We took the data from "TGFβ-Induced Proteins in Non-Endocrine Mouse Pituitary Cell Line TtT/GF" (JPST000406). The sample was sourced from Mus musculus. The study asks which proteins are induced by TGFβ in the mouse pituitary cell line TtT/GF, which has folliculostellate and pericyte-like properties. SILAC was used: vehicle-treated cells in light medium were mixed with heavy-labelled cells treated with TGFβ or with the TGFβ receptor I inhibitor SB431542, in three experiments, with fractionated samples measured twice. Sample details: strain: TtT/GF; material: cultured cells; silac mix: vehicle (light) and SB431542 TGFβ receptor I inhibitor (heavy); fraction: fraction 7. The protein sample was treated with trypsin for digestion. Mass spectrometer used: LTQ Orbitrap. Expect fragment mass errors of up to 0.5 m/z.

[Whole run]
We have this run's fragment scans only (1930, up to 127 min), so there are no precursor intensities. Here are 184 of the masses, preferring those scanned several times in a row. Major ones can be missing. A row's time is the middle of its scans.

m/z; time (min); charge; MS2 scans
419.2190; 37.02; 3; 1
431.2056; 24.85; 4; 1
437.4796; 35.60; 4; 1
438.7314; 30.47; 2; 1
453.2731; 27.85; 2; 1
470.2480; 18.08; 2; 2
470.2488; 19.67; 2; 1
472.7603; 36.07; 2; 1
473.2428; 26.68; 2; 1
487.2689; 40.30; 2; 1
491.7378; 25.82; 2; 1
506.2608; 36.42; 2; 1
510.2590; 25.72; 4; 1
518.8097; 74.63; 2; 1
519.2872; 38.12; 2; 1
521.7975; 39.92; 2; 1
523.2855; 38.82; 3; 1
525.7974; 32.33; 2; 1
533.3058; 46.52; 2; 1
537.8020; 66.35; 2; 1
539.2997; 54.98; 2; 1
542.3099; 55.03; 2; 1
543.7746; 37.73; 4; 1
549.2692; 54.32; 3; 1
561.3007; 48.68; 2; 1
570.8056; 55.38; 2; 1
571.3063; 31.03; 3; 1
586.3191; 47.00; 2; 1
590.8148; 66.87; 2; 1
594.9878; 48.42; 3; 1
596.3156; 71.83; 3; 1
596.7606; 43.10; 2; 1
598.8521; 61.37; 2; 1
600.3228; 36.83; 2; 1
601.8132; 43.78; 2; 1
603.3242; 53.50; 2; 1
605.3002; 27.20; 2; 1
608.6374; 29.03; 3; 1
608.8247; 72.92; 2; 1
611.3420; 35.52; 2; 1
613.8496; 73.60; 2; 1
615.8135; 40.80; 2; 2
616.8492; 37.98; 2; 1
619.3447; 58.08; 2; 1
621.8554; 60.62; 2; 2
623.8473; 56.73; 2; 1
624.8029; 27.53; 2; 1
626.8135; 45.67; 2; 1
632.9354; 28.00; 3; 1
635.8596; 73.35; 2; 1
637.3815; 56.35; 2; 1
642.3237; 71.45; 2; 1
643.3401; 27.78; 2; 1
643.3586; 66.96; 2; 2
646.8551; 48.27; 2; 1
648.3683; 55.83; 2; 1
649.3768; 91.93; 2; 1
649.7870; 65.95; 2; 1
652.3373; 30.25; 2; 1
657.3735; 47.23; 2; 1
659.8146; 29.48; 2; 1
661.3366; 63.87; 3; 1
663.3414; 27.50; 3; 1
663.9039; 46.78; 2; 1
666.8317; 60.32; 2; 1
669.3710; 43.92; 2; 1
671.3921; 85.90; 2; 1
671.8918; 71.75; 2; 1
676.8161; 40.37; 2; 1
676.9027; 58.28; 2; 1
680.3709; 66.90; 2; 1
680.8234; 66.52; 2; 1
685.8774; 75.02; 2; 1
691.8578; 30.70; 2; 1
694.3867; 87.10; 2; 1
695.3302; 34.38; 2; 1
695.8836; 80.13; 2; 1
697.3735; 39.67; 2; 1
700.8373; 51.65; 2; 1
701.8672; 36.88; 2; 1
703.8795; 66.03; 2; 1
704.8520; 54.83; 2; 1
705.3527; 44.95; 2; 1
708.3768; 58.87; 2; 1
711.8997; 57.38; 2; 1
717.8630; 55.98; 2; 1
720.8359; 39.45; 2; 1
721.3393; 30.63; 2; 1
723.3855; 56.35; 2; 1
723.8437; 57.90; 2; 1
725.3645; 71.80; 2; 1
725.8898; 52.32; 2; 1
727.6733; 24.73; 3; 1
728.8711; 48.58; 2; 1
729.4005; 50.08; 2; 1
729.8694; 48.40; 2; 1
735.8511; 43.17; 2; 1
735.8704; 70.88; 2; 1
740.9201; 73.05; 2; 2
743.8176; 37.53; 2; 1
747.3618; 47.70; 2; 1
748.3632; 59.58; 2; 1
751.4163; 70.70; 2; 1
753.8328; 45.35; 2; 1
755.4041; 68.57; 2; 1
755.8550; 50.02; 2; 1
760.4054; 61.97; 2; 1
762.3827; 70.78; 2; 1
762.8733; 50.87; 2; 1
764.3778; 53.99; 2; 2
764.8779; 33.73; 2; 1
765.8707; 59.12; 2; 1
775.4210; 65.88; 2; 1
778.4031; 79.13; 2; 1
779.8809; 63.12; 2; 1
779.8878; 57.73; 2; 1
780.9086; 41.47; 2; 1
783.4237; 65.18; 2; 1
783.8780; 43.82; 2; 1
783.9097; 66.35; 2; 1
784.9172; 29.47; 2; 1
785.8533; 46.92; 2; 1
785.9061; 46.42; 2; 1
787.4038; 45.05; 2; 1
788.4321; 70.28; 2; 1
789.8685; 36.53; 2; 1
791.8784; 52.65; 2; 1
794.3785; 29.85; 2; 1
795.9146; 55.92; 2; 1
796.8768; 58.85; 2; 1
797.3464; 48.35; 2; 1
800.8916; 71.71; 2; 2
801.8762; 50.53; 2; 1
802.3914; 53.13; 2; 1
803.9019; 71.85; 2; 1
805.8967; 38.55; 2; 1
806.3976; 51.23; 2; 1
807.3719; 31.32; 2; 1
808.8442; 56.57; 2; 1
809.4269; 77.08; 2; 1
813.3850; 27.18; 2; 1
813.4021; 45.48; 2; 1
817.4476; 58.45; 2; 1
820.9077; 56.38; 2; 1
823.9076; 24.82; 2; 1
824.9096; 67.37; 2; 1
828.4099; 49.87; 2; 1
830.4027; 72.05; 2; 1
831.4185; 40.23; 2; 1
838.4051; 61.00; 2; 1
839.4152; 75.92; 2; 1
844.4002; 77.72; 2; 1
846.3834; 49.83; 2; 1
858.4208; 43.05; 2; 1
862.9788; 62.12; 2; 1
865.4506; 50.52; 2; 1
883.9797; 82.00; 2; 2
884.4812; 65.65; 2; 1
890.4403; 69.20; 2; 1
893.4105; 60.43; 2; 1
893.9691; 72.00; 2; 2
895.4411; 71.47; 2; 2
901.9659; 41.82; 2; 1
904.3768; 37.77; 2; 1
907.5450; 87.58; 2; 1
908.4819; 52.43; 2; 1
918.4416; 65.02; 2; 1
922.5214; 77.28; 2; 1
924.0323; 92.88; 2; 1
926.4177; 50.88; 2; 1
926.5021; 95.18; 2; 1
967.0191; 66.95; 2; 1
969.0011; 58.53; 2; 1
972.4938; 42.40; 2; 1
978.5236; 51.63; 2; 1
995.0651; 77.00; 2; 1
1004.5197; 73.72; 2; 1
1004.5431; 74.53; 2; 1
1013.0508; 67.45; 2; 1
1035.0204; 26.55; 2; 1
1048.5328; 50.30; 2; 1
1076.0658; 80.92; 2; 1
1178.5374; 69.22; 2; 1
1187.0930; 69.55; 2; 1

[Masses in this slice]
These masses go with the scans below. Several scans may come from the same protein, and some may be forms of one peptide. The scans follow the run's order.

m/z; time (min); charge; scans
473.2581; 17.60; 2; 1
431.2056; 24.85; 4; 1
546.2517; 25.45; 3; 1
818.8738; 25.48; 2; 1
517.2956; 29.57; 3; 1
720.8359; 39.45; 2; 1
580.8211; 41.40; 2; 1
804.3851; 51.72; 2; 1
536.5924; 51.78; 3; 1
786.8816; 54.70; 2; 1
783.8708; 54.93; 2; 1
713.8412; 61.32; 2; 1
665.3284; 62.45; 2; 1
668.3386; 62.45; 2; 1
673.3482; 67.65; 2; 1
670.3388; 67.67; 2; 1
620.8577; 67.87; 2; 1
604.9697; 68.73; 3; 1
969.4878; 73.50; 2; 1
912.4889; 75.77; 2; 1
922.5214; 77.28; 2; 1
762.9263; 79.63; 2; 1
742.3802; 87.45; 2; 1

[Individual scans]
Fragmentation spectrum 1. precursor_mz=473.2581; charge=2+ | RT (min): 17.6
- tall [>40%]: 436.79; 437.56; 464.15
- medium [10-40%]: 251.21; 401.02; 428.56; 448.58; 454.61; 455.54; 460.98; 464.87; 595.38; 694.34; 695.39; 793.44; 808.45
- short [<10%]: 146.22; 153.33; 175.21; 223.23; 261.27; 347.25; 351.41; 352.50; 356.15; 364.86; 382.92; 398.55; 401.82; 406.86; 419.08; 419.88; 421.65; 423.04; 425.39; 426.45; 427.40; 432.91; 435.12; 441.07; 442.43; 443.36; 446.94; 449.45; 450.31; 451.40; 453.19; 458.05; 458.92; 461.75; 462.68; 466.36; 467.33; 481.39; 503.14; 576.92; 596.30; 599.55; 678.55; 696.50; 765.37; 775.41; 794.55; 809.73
Labelled peaks: 351.41 [y3 +VVK(+6.02)], 466.36 [y4 +D], 695.39 [y6 +ND], 808.45 [y7 +L], 251.21 [b2 +HL], 595.38 [b5 +NDD], 694.34 [b6 +V], 793.44 [b7 +V], 347.25 [b3-H2O], 775.41 [b7-H2O], 223.23 [a2], 464.15 [prec-H2O++], 352.50 [y3 13C], 596.30 [b5 13C], 696.50 [y6 13C], 794.55 [b7 13C]
Candidate: HLNDDVVK(+6.02) - 0.99
Protein: Caveolin-1 (Cav1, P49817)

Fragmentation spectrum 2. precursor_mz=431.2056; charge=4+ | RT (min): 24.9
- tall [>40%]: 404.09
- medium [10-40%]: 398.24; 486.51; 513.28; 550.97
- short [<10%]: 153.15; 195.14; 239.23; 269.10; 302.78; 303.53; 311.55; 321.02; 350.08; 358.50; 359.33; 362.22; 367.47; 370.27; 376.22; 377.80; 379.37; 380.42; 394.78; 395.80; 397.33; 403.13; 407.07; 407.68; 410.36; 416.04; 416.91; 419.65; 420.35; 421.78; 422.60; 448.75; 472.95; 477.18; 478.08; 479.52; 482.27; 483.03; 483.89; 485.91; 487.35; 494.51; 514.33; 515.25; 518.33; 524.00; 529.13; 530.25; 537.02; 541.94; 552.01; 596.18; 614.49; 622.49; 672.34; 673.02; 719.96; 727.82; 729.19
Labelled peaks: 494.51 [y4], 622.49 [y5 +Q], 486.51 [y8++ +PDH], 404.09 [y10+++ +TH], 269.10 [b2 +HM], 398.24 [b3 +E], 513.28 [b4 +D], 550.97 [b9++], 672.34 [b11++ +QD], 448.75 [b11+++], 477.18 [y4-NH3 or y8-H2O++], 514.33 [b4 13C]
Candidate: HMEDTHPDHQDILK(+6.02) - 0.99
Protein: Rho guanine nucleotide exchange factor 6 (Arhgef6, Q8K4I3)

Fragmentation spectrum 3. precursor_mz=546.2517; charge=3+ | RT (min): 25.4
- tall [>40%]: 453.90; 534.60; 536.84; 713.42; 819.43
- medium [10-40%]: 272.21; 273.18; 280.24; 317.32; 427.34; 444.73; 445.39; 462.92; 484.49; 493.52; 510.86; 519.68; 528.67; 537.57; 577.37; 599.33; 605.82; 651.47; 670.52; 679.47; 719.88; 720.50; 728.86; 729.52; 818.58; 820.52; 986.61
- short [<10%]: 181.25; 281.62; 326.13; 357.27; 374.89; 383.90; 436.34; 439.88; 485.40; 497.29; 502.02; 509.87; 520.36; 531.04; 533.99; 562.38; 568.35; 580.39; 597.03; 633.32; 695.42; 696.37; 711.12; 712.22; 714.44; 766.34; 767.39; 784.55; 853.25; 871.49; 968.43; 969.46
Labelled peaks: 181.25 [y1 +R(+6.02)], 280.24 [y2 +V], 427.34 [y3 +F], 484.49 [y4 +G], 599.33 [y5 +D], 713.42 [y6 +N], 357.27 [y6++], 784.55 [y7 +A], 871.49 [y8 +S], 436.34 [y8++], 986.61 [y9 +D], 580.39 [b6], 651.47 [b7 +A], 326.13 [b7++], 766.34 [b8 +D], 462.92 [b10++ +SA], 519.68 [b11++ +N], 577.37 [b12++ +D], 605.82 [b13++ +G], 679.47 [b14++ +F], 728.86 [b15++ +V], 695.42 [y6-H2O], 562.38 [b6-H2O], 633.32 [b7-H2O], 374.89 [b8-H2O++], 453.90 [b10-H2O++], 510.86 [b11-H2O++], 568.35 [b12-H2O++], 670.52 [b14-H2O++], 719.88 [b15-H2O++], 485.40 [y4 13C], 714.44 [y6 13C]
Candidate: HSGPNSADSANDGFVR(+6.02) - 0.99
Protein: Heterogeneous nuclear ribonucleoprotein F (Hnrnpf, Q9Z2X1)

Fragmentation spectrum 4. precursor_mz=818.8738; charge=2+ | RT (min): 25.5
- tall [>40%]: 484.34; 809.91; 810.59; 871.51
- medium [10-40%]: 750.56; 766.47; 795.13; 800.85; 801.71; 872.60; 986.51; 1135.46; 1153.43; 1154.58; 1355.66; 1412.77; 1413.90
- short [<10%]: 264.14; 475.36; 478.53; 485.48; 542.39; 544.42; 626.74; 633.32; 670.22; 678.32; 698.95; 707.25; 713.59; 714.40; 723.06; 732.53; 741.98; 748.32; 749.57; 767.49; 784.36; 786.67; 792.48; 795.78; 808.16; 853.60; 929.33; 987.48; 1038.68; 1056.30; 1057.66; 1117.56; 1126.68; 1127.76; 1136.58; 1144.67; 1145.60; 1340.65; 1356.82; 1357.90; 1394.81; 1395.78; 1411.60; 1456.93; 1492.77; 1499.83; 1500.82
Same neutral mass as scan 3, in a different charge state and at about the same time. Recurring here: scan 3's y4, y6, y7, y8 and y9.
Labelled peaks: 484.34 [y4], 713.59 [y6 +ND], 784.36 [y7 +A], 871.51 [y8 +S], 986.51 [y9 +D], 1057.66 [y10 +A], 1144.67 [y11 +S], 1355.66 [y13 +PN], 678.32 [y13++], 1412.77 [y14 +G], 1499.83 [y15 +S], 750.56 [y15++], 1038.68 [b11], 1153.43 [b12 +D], 1126.68 [y11-H2O], 1395.78 [y14-NH3], 264.14 [b3-H2O], 633.32 [b7-H2O], 748.32 [b8-H2O], 1135.46 [b12-H2O], 766.47 [b8 or y7-H2O], 809.91 [prec-H2O++], 485.48 [y4 13C], 872.60 [y8 13C], 987.48 [y9 13C], 1127.76 [y11-H2O 13C], 1145.60 [y11 13C], 1154.58 [b12 13C], 1356.82 [y13 13C], 1413.90 [y14 13C], 1500.82 [y15 13C]
Candidate: HSGPNSADSANDGFVR(+6.02) - 0.99
Protein: Heterogeneous nuclear ribonucleoprotein F (Hnrnpf, Q9Z2X1)

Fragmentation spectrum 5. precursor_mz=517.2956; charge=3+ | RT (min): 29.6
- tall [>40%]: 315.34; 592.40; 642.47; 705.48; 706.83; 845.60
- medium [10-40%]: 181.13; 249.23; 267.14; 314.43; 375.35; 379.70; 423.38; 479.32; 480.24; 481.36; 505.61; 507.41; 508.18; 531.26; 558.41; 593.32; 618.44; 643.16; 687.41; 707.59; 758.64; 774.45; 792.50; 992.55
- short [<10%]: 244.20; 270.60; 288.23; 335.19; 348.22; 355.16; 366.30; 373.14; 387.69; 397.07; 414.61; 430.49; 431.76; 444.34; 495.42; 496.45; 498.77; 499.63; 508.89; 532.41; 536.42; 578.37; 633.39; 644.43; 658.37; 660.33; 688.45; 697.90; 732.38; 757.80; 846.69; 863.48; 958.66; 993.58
Labelled peaks: 181.13 [y1 +R(+6.02)], 315.34 [y2 +K(+6.02)], 558.41 [y4 +QD], 687.41 [y5 +E], 379.70 [y6++ +A], 845.60 [y7 +S], 423.38 [y7++], 958.66 [y8 +I], 480.24 [y8++], 536.42 [y9++ +L], 642.47 [y11++ +VL], 706.83 [y12++ +E], 267.14 [b2 +HE], 366.30 [b3 +V], 479.32 [b4 +L], 592.40 [b5 +L], 705.48 [b6 +I], 792.50 [b7 +S], 863.48 [b8 +A], 992.55 [b9 +E], 618.44 [b11++ +QD], 633.39 [y11-H2O++], 249.23 [b2-H2O], 348.22 [b3-H2O], 593.32 [b5 13C], 688.45 [y5 13C], 846.69 [y7 13C], 993.58 [b9 13C]
Candidate: HEVLLISAEQDK(+6.02)R(+6.02) - 0.99
Protein: Vigilin (Hdlbp, Q8VDJ3)

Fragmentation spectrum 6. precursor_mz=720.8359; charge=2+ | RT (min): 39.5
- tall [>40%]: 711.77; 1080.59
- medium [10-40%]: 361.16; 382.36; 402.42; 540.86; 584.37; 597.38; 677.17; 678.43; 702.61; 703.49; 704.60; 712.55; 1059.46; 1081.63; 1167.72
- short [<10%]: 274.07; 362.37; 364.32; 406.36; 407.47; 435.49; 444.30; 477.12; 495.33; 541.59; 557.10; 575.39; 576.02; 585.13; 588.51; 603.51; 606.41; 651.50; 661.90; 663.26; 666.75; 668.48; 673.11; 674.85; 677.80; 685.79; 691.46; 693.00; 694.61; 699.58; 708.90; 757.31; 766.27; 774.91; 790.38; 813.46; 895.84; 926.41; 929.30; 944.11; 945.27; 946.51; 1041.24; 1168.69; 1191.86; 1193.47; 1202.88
Labelled peaks: 382.36 [y4], 495.33 [y5 +L], 651.50 [y7 +GV], 926.41 [y9 +C(+57.02)D], 1080.59 [y11 +PG], 540.86 [y11++], 1167.72 [y12 +S], 584.37 [y12++], 274.07 [b2 +C(+57.02)L], 361.16 [b3 +S], 790.38 [b7], 946.51 [b9 +GV], 1059.46 [b10 +L], 364.32 [y4-H2O], 711.77 [prec-H2O++], 1081.63 [y11 13C], 1168.69 [y12 13C]
Candidate: C(+57.02)LSPGC(+57.02)DGVLGSGR(+6.02) - 0.99
Protein: ADAMTS-like protein 4 (Adamtsl4, Q80T21)

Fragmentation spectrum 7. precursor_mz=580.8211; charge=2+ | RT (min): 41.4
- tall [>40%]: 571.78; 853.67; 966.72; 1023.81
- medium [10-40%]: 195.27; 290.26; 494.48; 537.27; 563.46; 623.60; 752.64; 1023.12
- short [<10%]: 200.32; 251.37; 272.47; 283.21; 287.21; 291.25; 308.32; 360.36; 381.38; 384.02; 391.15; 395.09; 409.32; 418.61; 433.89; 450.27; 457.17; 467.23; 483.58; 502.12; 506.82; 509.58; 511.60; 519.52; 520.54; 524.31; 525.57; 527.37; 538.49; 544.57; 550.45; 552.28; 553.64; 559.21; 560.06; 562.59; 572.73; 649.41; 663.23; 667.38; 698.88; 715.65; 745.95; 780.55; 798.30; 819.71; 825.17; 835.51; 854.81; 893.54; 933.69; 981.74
Labelled peaks: 494.48 [y4], 623.60 [y5 +E], 752.64 [y6 +E], 853.67 [y7 +T], 966.72 [y8 +L], 1023.81 [y9 +G], 195.27 [b2 +HG], 308.32 [b3 +L], 409.32 [b4 +T], 667.38 [b6 +EE], 780.55 [b7 +L], 893.54 [b8 +L], 251.37 [y2-NH3], 290.26 [b3-H2O], 520.54 [b5-H2O], 649.41 [b6-H2O], 571.78 [prec-H2O++], 854.81 [y7 13C]
Candidate: HGLTEELLSR(+6.02) - 0.99
Protein: E3 ubiquitin-protein ligase HECTD1 (Hectd1, Q69ZR2)

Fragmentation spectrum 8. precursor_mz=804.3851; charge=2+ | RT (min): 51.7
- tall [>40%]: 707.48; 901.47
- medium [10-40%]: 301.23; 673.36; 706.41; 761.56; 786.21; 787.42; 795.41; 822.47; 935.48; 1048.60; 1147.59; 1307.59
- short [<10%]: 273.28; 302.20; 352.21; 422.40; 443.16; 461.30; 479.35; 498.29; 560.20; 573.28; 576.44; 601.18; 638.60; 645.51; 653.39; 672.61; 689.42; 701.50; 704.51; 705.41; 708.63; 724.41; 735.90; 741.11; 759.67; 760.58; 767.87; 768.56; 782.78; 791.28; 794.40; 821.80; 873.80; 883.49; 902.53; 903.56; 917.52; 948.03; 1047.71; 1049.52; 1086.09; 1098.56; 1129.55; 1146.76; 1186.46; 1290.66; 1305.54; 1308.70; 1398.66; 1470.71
Labelled peaks: 422.40 [y4], 479.35 [y5 +G], 707.48 [y7 +PM], 822.47 [y8 +D], 935.48 [y9 +L], 1048.60 [y10 +I], 1147.59 [y11 +V], 1307.59 [y12 +C(+57.02)], 1470.71 [y13 +Y], 735.90 [y13++], 301.23 [b2 +HY], 560.20 [b4 +C(+57.02)V], 673.36 [b5 +I], 786.21 [b6 +L], 901.47 [b7 +D], 1186.46 [b10 +PMG], 1398.66 [b12 +PD], 689.42 [y7-H2O], 917.52 [y9-H2O], 1290.66 [y12-NH3], 443.16 [b3-H2O], 768.56 [b6-H2O], 883.49 [b7-H2O], 795.41 [prec-H2O++], 708.63 [y7 13C], 902.53 [b7 13C], 1049.52 [y10 13C], 1308.70 [y12 13C]
Candidate: HYC(+57.02)VILDPMGPDGK(+6.02) - 0.99
Protein: Major vault protein (Mvp, Q9EQK5)

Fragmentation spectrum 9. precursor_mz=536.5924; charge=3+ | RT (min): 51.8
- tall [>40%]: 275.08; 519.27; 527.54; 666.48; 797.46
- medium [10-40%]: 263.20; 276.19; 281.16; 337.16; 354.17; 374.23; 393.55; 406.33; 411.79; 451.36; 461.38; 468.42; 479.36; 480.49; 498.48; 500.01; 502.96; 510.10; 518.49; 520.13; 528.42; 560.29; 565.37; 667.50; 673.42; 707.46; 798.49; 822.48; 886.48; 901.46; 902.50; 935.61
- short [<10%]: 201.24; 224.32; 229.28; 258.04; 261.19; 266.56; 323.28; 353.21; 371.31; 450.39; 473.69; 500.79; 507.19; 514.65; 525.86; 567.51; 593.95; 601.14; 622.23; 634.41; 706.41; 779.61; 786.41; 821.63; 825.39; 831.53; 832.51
Same neutral mass as scan 8, in a different charge state and at about the same time. Shared peaks include scan 8's b4, b5, b6, b7, y5, y7, y8 and y9.
Labelled peaks: 479.36 [y5], 707.46 [y7 +PM], 354.17 [y7++], 822.48 [y8 +D], 411.79 [y8++], 935.61 [y9 +L], 468.42 [y9++], 560.29 [b4], 673.42 [b5 +I], 337.16 [b5++], 786.41 [b6 +L], 901.46 [b7 +D], 451.36 [b7++], 500.01 [b8++ +P], 593.95 [b10++ +MG], 461.38 [y5-H2O or b3], 565.37 [b9++ or y11-H2O++], 902.50 [b7 13C]
Candidate: HYC(+57.02)VILDPMGPDGK(+6.02) - 0.99
Protein: Major vault protein (Mvp, Q9EQK5)

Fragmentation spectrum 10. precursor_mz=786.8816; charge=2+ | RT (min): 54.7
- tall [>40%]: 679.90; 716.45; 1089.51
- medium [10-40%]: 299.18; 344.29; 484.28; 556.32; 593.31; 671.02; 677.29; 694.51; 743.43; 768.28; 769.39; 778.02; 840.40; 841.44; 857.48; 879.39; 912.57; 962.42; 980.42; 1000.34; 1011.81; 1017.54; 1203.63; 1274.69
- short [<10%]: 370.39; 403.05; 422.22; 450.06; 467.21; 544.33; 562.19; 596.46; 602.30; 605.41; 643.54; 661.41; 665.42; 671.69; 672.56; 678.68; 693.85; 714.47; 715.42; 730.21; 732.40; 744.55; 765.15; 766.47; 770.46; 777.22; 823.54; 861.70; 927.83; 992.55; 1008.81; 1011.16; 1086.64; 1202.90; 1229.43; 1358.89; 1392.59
Labelled peaks: 344.29 [y2 +YR(+6.02)], 556.32 [y4 +PD], 716.45 [y5 +C(+57.02)], 879.39 [y6 +Y], 992.55 [y7 +L], 1089.51 [y8 +P], 1203.63 [y9 +N], 602.30 [y9++], 1274.69 [y10 +A], 299.18 [b3 +NAL], 370.39 [b4 +A], 484.28 [b5 +N], 857.48 [b8 +PLY], 1017.54 [b9 +C(+57.02)], 1392.59 [b12 +PDY], 593.31 [y9-H2O++], 467.21 [b5-NH3], 840.40 [b8-NH3], 1086.64 [a10], 694.51 [b7 or y11++], 778.02 [prec-H2O++], 841.44 [b8-NH3 13C]
Candidate: NALANPLYC(+57.02)PDYR(+6.02) - 0.99
Protein: Cytochrome b-c1 complex subunit 2, mitochondrial (Uqcrc2, Q9DB77)

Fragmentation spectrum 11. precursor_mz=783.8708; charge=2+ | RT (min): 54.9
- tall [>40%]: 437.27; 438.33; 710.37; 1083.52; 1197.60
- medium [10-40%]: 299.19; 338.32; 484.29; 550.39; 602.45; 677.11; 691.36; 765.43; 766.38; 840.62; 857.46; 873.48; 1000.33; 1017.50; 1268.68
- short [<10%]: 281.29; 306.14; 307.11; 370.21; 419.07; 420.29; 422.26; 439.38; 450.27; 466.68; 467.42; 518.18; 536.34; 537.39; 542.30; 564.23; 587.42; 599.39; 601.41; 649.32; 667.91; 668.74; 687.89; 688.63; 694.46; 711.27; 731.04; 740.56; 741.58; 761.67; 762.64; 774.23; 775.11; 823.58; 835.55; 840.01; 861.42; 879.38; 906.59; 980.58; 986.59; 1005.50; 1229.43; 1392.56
Compared with scan 10, the neutral mass is about 6.02 Da lighter. Shared peaks include scan 10's b3, b4, b5, b8, b9 and b12. Shifted by that mass: that scan's y2 to 338.32, y4 to 550.39, y5 to 710.37, y6 to 873.48, y7 to 986.59.
Labelled peaks: 338.32 [y2 +YR], 550.39 [y4 +PD], 710.37 [y5 +C(+57.02)], 873.48 [y6 +Y], 437.27 [y6++], 986.59 [y7 +L], 1083.52 [y8 +P], 542.30 [y8++], 1197.60 [y9 +N], 599.39 [y9++], 1268.68 [y10 +A], 691.36 [y11++ +L], 299.19 [b3 +NAL], 370.21 [b4 +A], 484.29 [b5 +N], 694.46 [b7 +PL], 857.46 [b8 +Y], 1017.50 [b9 +C(+57.02)], 1392.56 [b12 +PDY], 281.29 [b3-H2O], 467.42 [b5-NH3], 564.23 [b6-NH3], 840.62 [b8-NH3], 775.11 [prec-H2O++], 711.27 [y5 13C]
Candidate: NALANPLYC(+57.02)PDYR - 0.99
Protein: Cytochrome b-c1 complex subunit 2, mitochondrial (Uqcrc2, Q9DB77)

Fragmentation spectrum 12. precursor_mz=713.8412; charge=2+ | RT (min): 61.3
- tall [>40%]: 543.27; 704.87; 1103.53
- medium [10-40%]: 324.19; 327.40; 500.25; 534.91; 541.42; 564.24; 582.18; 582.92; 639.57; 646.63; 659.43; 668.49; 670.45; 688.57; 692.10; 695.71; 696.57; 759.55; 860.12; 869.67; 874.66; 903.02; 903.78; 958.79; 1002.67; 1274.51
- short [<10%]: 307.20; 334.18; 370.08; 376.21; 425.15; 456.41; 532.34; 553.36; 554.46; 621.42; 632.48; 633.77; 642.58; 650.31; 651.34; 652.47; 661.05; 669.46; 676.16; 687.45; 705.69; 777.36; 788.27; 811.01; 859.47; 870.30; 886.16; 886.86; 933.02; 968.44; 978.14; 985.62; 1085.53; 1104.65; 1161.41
Labelled peaks: 541.42 [y4], 688.57 [y5 +F], 759.55 [y6 +A], 874.66 [y7 +D], 1002.67 [y8 +Q], 1103.53 [y9 +T], 632.48 [y10++ +C(+57.02)], 324.19 [b2 +YC(+57.02)], 425.15 [b3 +T], 553.36 [b4 +Q], 668.49 [b5 +D], 1161.41 [b9], 1274.51 [b10 +I], 376.21 [y3-H2O], 985.62 [y8-NH3], 307.20 [b2-NH3], 650.31 [b5-H2O], 704.87 [prec-H2O++], 1104.65 [y9 13C]
Candidate: YC(+57.02)TQDAFFQIK(+6.02) - 0.99
Protein: Delta(3,5)-Delta(2,4)-dienoyl-CoA isomerase, mitochondrial (Ech1, O35459)

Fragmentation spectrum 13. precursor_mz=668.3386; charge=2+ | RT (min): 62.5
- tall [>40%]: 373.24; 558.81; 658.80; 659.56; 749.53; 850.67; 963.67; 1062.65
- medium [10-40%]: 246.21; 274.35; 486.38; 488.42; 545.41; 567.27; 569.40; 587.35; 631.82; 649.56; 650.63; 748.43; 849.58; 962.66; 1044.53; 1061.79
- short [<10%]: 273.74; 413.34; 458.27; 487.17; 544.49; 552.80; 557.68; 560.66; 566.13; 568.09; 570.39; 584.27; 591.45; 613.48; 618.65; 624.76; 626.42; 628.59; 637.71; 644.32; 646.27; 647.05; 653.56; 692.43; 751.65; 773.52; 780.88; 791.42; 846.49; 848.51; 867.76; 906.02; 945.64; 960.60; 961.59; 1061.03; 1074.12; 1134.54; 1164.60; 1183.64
Labelled peaks: 488.42 [y4], 545.41 [y5 +G], 692.43 [y6 +F], 749.53 [y7 +G], 850.67 [y8 +T], 963.67 [y9 +L], 1062.65 [y10 +V], 274.35 [b2 +C(+57.02)L], 373.24 [b3 +V], 486.38 [b4 +L], 587.35 [b5 +T], 791.42 [b7 +GF], 848.51 [b8 +G], 1183.64 [b11 +GYD], 413.34 [y3-H2O], 945.64 [y9-H2O], 569.40 [b5-H2O], 626.42 [b6-H2O], 773.52 [b7-H2O], 246.21 [a2]
Candidate: C(+57.02)LVLTGFGGYDK(+6.02) - 0.99
Protein: Synaptic vesicle membrane protein VAT-1 homolog (Vat1, Q62465)

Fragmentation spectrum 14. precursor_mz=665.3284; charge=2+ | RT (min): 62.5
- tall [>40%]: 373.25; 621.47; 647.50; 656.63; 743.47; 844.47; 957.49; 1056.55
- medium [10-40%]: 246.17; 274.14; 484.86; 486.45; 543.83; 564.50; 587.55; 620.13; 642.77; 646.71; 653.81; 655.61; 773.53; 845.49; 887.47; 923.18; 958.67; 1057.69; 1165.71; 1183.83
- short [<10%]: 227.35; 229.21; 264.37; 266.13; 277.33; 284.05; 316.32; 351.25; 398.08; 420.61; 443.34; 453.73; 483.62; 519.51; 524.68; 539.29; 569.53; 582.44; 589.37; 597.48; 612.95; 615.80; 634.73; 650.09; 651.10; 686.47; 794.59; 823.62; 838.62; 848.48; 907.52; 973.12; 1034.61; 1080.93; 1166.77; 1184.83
Against scan 13, the neutral mass is about 6.02 Da lighter. Shared peaks include that scan's b2, b3, b4, b5 and b8. Shifted by that mass: that scan's y5 to 539.29, y6 to 686.47, y7 to 743.47, y8 to 844.47, y9 to 957.49.
Labelled peaks: 539.29 [y5], 686.47 [y6 +F], 743.47 [y7 +G], 844.47 [y8 +T], 957.49 [y9 +L], 1056.55 [y10 +V], 274.14 [b2 +C(+57.02)L], 373.25 [b3 +V], 486.45 [b4 +L], 587.55 [b5 +T], 848.48 [b8 +GFG], 773.53 [b7-H2O], 887.47 [b9-H2O], 246.17 [a2], 656.63 [prec-H2O++], 845.49 [y8 13C], 958.67 [y9 13C], 1057.69 [y10 13C]
Candidate: C(+57.02)LVLTGFGGYDK - 0.99
Protein: Synaptic vesicle membrane protein VAT-1 homolog (Vat1, Q62465)

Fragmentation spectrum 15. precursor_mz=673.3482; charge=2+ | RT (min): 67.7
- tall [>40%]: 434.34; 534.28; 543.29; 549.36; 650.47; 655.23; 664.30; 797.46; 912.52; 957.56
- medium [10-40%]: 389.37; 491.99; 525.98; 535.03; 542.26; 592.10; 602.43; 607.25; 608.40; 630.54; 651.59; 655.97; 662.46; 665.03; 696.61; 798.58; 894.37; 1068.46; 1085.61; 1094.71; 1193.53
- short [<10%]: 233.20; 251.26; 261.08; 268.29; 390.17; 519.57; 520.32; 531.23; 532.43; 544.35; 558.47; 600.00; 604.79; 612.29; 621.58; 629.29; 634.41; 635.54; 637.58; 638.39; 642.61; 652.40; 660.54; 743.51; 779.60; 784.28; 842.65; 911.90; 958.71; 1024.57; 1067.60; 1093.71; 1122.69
Labelled peaks: 434.34 [y4], 650.47 [y6 +TD], 957.56 [y8 +C(+57.02)F], 1085.61 [y9 +Q], 543.29 [y9++], 600.00 [y10++ +L], 389.37 [b3 +FLQ], 912.52 [b7], 1122.69 [b9 +PL], 1193.53 [b10 +A], 779.60 [y7-H2O], 1067.60 [y9-H2O], 531.23 [b4-H2O], 894.37 [b7-H2O], 233.20 [a2], 549.36 [b4 or y5], 797.46 [y7 or b6], 664.30 [prec-H2O++], 651.59 [y6 13C], 958.71 [y8 13C]
Candidate: FLQC(+57.02)FTDPLAK(+6.02) - 0.99
Protein: DNA replication licensing factor MCM4 (Mcm4, P49717)

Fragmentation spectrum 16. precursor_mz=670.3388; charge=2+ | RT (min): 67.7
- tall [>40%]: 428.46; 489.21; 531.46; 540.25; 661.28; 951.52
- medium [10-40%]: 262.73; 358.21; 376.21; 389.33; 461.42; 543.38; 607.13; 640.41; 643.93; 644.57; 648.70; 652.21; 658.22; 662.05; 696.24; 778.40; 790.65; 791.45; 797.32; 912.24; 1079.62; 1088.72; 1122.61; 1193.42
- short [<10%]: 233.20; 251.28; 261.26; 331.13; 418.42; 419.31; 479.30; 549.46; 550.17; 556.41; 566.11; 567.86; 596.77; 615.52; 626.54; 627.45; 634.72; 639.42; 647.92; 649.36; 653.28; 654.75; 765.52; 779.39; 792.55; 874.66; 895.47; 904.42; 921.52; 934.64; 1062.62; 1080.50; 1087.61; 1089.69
Against scan 15, this peptide measures about 6.02 Da lighter. The peaks in common include that scan's b3, b7, b9 and b10. Shifted by that mass, divided by the ion's charge: that scan's y4 to 428.46, y6 to 644.57, y8 to 951.52, y9 to 1079.62, y9++ to 540.25.
Labelled peaks: 331.13 [y3 +LAK], 428.46 [y4 +P], 543.38 [y5 +D], 644.57 [y6 +T], 791.45 [y7 +F], 951.52 [y8 +C(+57.02)], 1079.62 [y9 +Q], 540.25 [y9++], 596.77 [y10++ +L], 261.26 [b2 +FL], 389.33 [b3 +Q], 549.46 [b4 +C(+57.02)], 696.24 [b5 +F], 797.32 [b6 +T], 912.24 [b7 +D], 1122.61 [b9 +PL], 1193.42 [b10 +A], 626.54 [y6-H2O], 1062.62 [y9-NH3], 895.47 [b7-NH3], 233.20 [a2], 531.46 [b4-H2O or y9-H2O++], 661.28 [prec-H2O++], 792.55 [y7 13C], 1080.50 [y9 13C]
Candidate: FLQC(+57.02)FTDPLAK - 0.99
Protein: DNA replication licensing factor MCM4 (Mcm4, P49717)

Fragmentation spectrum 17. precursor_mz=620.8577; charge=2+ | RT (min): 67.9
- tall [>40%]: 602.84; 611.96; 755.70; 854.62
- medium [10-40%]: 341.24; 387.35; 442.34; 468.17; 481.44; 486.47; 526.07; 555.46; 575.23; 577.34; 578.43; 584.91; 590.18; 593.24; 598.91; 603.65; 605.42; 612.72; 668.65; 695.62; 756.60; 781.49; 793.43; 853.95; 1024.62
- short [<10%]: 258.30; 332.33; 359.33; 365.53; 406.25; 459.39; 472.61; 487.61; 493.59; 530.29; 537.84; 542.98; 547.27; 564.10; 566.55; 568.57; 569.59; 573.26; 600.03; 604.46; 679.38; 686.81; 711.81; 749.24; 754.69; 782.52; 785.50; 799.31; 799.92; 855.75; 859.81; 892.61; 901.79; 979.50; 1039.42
Labelled peaks: 341.24 [y3 +TSK(+6.02)], 442.34 [y4 +T], 555.46 [y5 +L], 668.65 [y6 +L], 755.70 [y7 +S], 854.62 [y8 +V], 1024.62 [y10 +GL], 387.35 [b4], 486.47 [b5 +V], 573.26 [b6 +S], 781.49 [b8-H2O], 359.33 [a4], 611.96 [prec-H2O++], 487.61 [b5 13C], 756.60 [y7 13C], 782.52 [b8-H2O 13C], 855.75 [y8 13C]
Candidate: TDGLVSLLTTSK(+6.02) - 0.99
Protein: Galactokinase (Galk1, Q9R0N0)

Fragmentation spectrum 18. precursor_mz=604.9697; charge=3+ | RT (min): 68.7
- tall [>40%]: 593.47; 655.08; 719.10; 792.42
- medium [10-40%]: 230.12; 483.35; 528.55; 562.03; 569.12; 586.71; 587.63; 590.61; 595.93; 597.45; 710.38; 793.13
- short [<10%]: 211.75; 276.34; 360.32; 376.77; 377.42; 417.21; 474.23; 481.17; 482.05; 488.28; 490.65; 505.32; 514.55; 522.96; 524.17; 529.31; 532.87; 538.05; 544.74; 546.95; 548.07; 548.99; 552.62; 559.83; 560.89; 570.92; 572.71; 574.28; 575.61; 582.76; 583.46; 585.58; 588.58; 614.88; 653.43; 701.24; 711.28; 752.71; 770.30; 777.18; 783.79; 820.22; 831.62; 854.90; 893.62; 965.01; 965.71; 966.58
Labelled peaks: 481.17 [y3 +HYR(+6.02)], 653.43 [y5 +TA], 376.77 [y6++ +V], 546.95 [y9++ +LQV], 597.45 [y10++ +T], 655.08 [y11++ +D], 719.10 [y12++ +Q], 792.42 [y13++ +F], 230.12 [b2 +DN], 505.32 [b4 +FQ]
Candidate: DNFQDTLQVVTAHYR(+6.02) - 0.99
Protein: Endothelin-converting enzyme 1 (Ece1, Q4PZA2)

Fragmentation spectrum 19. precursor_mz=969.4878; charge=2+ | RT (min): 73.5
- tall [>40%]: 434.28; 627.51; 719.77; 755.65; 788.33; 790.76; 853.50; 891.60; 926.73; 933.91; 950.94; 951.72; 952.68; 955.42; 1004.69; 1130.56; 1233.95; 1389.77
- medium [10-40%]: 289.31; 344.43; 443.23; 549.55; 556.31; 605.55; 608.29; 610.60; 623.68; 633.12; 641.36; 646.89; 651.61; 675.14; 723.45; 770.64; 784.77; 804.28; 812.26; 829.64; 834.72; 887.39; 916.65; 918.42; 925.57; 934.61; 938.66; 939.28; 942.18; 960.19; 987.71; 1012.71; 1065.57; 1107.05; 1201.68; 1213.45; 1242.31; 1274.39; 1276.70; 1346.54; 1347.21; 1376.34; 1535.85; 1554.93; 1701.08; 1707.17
Labelled peaks: 434.28 [y4], 549.55 [y5 +D], 719.77 [y7 +GL], 790.76 [y8 +A], 891.60 [y9 +T], 1004.69 [y10 +I], 1233.95 [y12 +TQ], 1707.17 [y17], 289.31 [b3 +AC(+57.02)G], 934.61 [b9], 1276.70 [b13], 1389.77 [b14 +L], 1701.08 [b17 +DPV], 987.71 [y10-NH3], 788.33 [b8-H2O], 916.65 [b9-H2O], 1201.68 [b12-H2O]
Candidate: AC(+57.02)GDSTLTQITAGLDPVGR(+6.02) - 0.99
Protein: Guanine nucleotide-binding protein G(I)/G(S)/G(T) subunit beta-2 (Gnb2, P62880)

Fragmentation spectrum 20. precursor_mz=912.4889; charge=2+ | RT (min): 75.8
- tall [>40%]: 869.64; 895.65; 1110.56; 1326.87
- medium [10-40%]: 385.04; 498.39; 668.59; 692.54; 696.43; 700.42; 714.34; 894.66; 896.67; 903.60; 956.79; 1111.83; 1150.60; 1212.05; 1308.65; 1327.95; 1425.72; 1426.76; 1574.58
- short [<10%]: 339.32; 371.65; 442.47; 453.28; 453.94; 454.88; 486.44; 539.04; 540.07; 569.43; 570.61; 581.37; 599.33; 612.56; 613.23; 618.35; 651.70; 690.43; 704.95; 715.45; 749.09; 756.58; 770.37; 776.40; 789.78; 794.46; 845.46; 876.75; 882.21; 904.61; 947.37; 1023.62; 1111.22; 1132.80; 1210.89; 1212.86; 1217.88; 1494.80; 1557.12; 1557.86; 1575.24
Labelled peaks: 692.54 [y6], 1110.56 [y10], 1326.87 [y12 +DT], 1425.72 [y13 +V], 770.37 [y14++ +L], 498.39 [b5], 613.23 [b6 +D], 714.34 [b7 +T], 1574.58 [b15], 1308.65 [y12-H2O], 696.43 [b7-H2O], 894.66 [b9-H2O or y8-H2O], 903.60 [prec-H2O++], 715.45 [b7 13C], 1327.95 [y12 13C], 1426.76 [y13 13C]
Candidate: LDGLVDTPTGYIESLPK(+6.02) - 0.90
Protein: Nucleosome assembly protein 1-like 1 (Nap1l1, P28656)

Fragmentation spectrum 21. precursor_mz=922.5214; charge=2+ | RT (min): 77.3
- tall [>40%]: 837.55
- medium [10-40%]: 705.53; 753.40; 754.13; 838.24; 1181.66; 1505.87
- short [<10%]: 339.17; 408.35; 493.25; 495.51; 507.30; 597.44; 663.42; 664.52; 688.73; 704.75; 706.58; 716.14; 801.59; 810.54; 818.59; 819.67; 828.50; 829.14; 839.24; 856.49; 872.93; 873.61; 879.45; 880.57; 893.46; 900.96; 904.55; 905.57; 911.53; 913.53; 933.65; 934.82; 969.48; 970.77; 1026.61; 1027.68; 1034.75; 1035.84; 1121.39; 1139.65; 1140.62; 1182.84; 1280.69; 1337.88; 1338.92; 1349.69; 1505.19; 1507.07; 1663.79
Labelled peaks: 495.51 [y4], 705.53 [y6 +PI], 818.59 [y7 +I], 933.65 [y8 +D], 1034.75 [y9 +T], 1181.66 [y10 +F], 1280.69 [y11 +V], 1337.88 [y12 +G], 1505.87 [y14 +PA], 753.40 [y14++], 837.55 [y16++ +PA], 872.93 [y17++ +A], 663.42 [b8], 810.54 [b9 +F], 911.53 [b10 +T], 1026.61 [b11 +D], 1139.65 [b12 +I], 828.50 [y16-H2O++], 913.53 [prec-H2O++], 664.52 [b8 13C], 706.58 [y6 13C], 819.67 [y7 13C], 934.82 [y8 13C], 1027.68 [b11 13C], 1035.84 [y9 13C], 1140.62 [b12 13C], 1182.84 [y10 13C], 1338.92 [y12 13C], 1507.07 [y14 13C]
Candidate: VAPAPAGVFTDIPISNIR(+6.02) - 0.99
Protein: Dihydrolipoyllysine-residue acetyltransferase component of pyruvate dehydrogenase complex, mitochondrial (Dlat, Q8BMF4)

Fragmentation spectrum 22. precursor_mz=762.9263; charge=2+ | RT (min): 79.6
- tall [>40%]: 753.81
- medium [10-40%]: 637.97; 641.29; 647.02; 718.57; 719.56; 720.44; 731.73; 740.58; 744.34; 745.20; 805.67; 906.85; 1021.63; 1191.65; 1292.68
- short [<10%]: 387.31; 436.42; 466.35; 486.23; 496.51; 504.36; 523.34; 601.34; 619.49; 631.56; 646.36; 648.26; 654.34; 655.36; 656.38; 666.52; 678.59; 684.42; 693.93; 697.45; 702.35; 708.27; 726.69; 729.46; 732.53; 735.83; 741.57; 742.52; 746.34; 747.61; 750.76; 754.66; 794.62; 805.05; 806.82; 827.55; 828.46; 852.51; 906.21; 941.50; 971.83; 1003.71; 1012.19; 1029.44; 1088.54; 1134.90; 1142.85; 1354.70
Labelled peaks: 496.51 [y4], 708.27 [y6 +VL], 805.67 [y7 +P], 906.85 [y8 +T], 1021.63 [y9 +D], 1191.65 [y11 +GL], 1292.68 [y12 +T], 647.02 [y12++], 504.36 [b5], 1029.44 [b10], 1003.71 [y9-H2O], 637.97 [y12-H2O++], 486.23 [b5-H2O], 601.34 [b6-H2O], 702.35 [b7-H2O], 1354.70 [b13-H2O], 753.81 [prec-H2O++], 806.82 [y7 13C]
Candidate: TMTGLDTPVLMVIK(+6.02) - 0.99
Protein: Oxidation resistance protein 1 (Oxr1, Q4KMM3)

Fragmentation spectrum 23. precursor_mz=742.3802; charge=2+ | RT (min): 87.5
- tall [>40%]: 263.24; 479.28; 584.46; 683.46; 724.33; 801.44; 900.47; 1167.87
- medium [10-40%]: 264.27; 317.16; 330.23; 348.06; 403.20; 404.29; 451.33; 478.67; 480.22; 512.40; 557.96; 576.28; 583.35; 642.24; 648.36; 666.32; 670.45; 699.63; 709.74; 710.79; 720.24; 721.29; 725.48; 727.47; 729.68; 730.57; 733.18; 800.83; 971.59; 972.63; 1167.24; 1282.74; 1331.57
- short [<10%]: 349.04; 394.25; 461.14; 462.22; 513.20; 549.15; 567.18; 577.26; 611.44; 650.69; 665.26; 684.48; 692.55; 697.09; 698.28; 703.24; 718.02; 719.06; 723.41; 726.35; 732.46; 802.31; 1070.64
Labelled peaks: 512.40 [y4], 583.35 [y5 +A], 730.57 [y6 +F], 801.44 [y7 +A], 900.47 [y8 +V], 971.59 [y9 +A], 1167.87 [y11 +PV], 1282.74 [y12 +D], 642.24 [y12++], 317.16 [b3 +SND], 584.46 [b6 +PVA], 683.46 [b7 +V], 1331.57 [b13], 567.18 [b6-NH3], 665.26 [b7-H2O], 666.32 [b7-NH3], 684.48 [b7 13C], 802.31 [y7 13C]
Candidate: SNDPVAVAFADMLK(+6.02) - 0.99
Protein: Tropomodulin-3 (Tmod3, Q9JHJ0)

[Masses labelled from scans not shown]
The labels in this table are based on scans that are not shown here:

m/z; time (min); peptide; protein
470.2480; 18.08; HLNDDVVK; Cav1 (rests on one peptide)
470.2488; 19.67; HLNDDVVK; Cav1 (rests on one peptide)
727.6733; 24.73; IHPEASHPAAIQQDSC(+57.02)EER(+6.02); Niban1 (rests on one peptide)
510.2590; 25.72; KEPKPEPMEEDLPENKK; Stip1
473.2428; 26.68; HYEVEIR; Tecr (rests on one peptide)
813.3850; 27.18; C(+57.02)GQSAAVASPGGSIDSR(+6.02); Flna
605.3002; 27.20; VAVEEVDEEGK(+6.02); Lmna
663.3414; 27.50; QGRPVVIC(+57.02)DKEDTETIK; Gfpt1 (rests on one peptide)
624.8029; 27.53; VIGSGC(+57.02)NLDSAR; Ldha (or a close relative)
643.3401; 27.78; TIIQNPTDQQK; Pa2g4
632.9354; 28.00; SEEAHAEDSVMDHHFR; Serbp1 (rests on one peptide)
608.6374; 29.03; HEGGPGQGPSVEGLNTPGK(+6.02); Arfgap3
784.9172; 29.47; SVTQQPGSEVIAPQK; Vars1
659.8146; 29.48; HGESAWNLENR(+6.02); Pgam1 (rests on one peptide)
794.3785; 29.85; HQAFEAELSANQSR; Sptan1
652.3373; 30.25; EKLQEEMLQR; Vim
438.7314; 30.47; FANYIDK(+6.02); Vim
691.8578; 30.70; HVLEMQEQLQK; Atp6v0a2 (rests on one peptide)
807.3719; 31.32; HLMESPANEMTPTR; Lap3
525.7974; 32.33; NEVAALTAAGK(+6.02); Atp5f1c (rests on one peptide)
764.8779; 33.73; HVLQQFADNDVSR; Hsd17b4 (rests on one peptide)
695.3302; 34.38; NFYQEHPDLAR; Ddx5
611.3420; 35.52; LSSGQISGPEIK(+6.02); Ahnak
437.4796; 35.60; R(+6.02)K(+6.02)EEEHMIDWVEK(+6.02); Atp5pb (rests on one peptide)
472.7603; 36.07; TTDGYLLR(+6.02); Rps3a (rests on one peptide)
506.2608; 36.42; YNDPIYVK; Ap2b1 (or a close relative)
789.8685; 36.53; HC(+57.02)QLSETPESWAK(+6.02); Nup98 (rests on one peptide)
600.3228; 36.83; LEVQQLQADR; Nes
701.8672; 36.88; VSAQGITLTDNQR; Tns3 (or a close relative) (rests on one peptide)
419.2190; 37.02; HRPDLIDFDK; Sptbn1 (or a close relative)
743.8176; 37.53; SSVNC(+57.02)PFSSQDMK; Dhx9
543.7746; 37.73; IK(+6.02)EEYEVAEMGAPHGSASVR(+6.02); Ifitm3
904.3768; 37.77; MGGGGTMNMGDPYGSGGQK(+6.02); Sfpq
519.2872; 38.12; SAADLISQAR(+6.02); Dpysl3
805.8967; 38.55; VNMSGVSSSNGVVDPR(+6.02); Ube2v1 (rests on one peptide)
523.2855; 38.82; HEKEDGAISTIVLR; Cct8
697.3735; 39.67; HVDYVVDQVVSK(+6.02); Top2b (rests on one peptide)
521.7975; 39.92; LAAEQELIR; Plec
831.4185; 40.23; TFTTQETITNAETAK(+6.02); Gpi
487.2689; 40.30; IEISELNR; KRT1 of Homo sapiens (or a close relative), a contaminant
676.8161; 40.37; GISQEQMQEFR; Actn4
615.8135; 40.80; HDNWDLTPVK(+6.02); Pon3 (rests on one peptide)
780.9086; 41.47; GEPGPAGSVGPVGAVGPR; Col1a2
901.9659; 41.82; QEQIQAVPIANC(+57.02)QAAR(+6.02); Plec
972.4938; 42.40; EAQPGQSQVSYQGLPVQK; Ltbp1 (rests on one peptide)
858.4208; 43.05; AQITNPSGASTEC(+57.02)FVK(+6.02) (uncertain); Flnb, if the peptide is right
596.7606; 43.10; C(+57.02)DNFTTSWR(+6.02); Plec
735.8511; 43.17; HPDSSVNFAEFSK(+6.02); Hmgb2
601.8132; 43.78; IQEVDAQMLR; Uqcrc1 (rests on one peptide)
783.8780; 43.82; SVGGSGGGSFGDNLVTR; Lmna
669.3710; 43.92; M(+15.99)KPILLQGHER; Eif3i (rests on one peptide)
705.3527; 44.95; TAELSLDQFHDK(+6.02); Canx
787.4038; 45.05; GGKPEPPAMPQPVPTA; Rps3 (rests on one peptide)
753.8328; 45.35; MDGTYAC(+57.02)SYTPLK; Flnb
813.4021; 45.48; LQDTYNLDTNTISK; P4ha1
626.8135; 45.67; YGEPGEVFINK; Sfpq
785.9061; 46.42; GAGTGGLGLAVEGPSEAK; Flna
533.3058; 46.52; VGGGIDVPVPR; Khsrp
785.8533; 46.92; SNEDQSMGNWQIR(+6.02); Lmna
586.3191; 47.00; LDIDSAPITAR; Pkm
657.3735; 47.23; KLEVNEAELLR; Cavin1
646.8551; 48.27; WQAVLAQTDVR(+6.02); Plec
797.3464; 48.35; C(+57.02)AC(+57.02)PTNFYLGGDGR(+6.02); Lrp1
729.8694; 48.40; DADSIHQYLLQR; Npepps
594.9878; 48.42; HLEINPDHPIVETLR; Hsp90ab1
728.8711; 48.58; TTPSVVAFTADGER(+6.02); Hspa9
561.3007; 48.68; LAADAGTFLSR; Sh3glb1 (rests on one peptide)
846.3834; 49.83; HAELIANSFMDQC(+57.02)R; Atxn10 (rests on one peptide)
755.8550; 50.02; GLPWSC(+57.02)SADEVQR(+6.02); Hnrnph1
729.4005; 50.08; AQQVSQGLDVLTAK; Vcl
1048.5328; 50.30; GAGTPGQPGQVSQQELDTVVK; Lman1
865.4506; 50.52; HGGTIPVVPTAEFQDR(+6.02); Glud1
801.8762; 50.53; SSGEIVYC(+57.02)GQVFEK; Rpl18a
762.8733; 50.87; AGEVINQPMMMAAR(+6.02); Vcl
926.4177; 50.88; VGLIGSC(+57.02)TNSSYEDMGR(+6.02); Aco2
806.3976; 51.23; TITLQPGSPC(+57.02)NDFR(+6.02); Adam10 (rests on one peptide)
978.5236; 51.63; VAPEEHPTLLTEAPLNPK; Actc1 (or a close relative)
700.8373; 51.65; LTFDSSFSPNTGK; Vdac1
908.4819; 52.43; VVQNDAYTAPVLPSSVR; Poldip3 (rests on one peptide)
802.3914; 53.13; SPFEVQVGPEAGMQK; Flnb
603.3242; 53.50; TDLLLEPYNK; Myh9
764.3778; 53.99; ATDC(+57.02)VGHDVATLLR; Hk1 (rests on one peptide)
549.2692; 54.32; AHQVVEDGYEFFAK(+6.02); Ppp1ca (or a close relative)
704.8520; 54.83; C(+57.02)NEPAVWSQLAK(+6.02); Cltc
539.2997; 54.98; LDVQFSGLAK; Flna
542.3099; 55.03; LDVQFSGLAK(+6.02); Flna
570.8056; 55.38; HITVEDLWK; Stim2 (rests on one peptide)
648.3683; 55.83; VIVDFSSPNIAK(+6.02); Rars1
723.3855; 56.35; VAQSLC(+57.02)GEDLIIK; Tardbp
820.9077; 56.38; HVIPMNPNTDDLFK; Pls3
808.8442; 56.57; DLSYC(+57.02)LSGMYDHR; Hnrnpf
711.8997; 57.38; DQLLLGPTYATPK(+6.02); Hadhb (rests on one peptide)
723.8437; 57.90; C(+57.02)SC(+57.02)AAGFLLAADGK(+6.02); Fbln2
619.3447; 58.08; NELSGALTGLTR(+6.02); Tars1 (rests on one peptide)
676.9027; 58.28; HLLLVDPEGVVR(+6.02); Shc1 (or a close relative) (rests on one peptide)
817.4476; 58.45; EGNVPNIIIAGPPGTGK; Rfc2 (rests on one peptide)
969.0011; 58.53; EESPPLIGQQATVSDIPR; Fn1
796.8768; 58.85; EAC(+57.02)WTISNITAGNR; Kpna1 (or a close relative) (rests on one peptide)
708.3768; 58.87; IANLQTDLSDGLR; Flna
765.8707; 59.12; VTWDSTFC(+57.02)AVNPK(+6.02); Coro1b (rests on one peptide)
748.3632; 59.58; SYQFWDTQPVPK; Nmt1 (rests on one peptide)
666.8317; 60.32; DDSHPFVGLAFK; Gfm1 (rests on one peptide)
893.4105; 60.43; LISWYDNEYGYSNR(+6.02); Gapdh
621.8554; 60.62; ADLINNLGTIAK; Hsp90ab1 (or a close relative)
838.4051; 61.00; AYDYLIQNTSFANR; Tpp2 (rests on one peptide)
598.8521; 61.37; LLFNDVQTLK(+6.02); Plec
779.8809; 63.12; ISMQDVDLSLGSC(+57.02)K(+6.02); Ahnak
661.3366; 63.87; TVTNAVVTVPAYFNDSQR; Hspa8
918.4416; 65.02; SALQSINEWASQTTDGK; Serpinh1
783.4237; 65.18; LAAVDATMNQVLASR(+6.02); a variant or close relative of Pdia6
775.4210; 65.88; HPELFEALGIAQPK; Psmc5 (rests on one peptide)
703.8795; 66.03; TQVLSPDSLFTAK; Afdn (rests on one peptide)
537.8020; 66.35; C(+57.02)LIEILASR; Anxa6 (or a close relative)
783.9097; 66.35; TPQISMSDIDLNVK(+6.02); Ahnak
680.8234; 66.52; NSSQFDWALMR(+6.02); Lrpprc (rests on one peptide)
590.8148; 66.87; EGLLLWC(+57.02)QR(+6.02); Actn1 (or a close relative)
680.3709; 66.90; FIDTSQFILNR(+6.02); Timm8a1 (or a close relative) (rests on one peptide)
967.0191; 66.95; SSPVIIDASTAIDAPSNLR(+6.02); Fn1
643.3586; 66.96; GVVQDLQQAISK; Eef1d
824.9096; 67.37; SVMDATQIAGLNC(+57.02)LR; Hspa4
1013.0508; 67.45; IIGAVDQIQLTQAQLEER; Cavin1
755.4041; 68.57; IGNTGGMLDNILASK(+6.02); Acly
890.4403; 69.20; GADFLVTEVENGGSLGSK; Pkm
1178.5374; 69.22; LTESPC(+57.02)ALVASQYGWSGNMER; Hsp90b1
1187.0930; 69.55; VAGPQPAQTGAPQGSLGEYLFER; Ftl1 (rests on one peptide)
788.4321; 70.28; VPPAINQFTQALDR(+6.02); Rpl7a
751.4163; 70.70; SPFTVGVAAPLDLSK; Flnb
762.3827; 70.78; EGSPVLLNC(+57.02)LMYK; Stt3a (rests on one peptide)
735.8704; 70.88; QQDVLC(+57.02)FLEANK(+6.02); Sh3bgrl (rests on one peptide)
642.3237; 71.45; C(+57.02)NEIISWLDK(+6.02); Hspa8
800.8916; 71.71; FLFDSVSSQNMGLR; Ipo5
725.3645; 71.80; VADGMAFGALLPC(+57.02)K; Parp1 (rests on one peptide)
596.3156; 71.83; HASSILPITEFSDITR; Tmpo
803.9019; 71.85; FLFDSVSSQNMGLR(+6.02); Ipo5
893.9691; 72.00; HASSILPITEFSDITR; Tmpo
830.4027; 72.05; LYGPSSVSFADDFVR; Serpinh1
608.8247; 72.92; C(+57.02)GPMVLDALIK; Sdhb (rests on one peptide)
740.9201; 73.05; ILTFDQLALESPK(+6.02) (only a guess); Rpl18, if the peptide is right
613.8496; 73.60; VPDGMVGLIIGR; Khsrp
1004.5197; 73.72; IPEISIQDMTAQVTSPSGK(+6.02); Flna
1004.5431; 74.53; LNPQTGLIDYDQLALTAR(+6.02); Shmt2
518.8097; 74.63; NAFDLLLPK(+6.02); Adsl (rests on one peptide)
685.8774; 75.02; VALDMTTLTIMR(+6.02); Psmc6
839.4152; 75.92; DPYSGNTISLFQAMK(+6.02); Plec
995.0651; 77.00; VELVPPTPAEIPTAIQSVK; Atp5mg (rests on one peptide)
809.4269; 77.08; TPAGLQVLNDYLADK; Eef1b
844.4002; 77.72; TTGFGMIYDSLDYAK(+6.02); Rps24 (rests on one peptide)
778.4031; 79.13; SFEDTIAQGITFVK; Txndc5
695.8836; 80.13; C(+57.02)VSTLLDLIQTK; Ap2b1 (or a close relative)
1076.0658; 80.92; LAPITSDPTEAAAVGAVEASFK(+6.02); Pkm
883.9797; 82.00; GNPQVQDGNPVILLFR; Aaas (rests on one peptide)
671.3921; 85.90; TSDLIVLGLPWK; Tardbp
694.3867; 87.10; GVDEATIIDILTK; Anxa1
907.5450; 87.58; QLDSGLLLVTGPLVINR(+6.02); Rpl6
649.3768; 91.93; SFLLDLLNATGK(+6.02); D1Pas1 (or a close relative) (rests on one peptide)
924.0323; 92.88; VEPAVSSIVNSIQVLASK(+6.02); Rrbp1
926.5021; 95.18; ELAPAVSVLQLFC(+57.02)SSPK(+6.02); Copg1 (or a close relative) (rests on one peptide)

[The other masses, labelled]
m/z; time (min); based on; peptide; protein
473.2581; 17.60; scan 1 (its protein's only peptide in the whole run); HLNDDVVK(+6.02); Cav1 (rests on one peptide)
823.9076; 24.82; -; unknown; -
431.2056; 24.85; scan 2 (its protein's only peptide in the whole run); HMEDTHPDHQDILK(+6.02); Arhgef6 (rests on one peptide)
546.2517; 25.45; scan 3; HSGPNSADSANDGFVR(+6.02); Hnrnpf
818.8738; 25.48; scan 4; HSGPNSADSANDGFVR(+6.02); Hnrnpf
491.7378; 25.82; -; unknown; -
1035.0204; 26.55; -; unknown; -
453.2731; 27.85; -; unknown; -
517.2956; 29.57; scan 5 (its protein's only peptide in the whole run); HEVLLISAEQDK(+6.02)R(+6.02); Hdlbp (rests on one peptide)
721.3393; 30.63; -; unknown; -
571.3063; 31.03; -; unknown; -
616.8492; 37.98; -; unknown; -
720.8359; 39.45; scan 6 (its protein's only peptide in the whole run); C(+57.02)LSPGC(+57.02)DGVLGSGR(+6.02); Adamtsl4 (rests on one peptide)
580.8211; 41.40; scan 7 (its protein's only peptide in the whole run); HGLTEELLSR(+6.02); Hectd1 (rests on one peptide)
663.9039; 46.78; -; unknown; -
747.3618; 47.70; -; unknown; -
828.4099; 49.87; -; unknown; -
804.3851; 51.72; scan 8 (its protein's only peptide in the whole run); HYC(+57.02)VILDPMGPDGK(+6.02); Mvp (rests on one peptide)
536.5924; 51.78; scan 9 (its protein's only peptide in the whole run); HYC(+57.02)VILDPMGPDGK(+6.02); Mvp (rests on one peptide)
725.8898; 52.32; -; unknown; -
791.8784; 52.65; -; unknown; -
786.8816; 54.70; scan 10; NALANPLYC(+57.02)PDYR(+6.02); Uqcrc2
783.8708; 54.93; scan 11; NALANPLYC(+57.02)PDYR; Uqcrc2
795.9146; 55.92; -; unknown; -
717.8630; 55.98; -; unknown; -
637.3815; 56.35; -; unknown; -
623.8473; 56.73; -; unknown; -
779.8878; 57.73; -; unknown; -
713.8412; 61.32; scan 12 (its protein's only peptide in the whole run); YC(+57.02)TQDAFFQIK(+6.02); Ech1 (rests on one peptide)
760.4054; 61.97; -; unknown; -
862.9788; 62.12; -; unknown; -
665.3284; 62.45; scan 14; C(+57.02)LVLTGFGGYDK; Vat1
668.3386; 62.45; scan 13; C(+57.02)LVLTGFGGYDK(+6.02); Vat1
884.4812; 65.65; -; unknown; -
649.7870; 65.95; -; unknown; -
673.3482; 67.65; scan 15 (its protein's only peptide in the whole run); FLQC(+57.02)FTDPLAK(+6.02); Mcm4 (rests on one peptide)
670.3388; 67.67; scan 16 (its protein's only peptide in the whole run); FLQC(+57.02)FTDPLAK; Mcm4 (rests on one peptide)
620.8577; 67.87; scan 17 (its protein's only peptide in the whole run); TDGLVSLLTTSK(+6.02); Galk1 (rests on one peptide)
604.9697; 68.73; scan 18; DNFQDTLQVVTAHYR(+6.02); Ece1
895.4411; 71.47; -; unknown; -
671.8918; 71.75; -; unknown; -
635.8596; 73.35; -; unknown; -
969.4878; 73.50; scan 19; AC(+57.02)GDSTLTQITAGLDPVGR(+6.02); Gnb2
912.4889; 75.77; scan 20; LDGLVDTPTGYIESLPK(+6.02); Nap1l1
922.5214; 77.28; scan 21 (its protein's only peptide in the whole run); VAPAPAGVFTDIPISNIR(+6.02); Dlat (rests on one peptide)
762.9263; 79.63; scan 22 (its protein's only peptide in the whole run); TMTGLDTPVLMVIK(+6.02); Oxr1 (rests on one peptide)
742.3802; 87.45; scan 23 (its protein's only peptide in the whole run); SNDPVAVAFADMLK(+6.02); Tmod3 (rests on one peptide)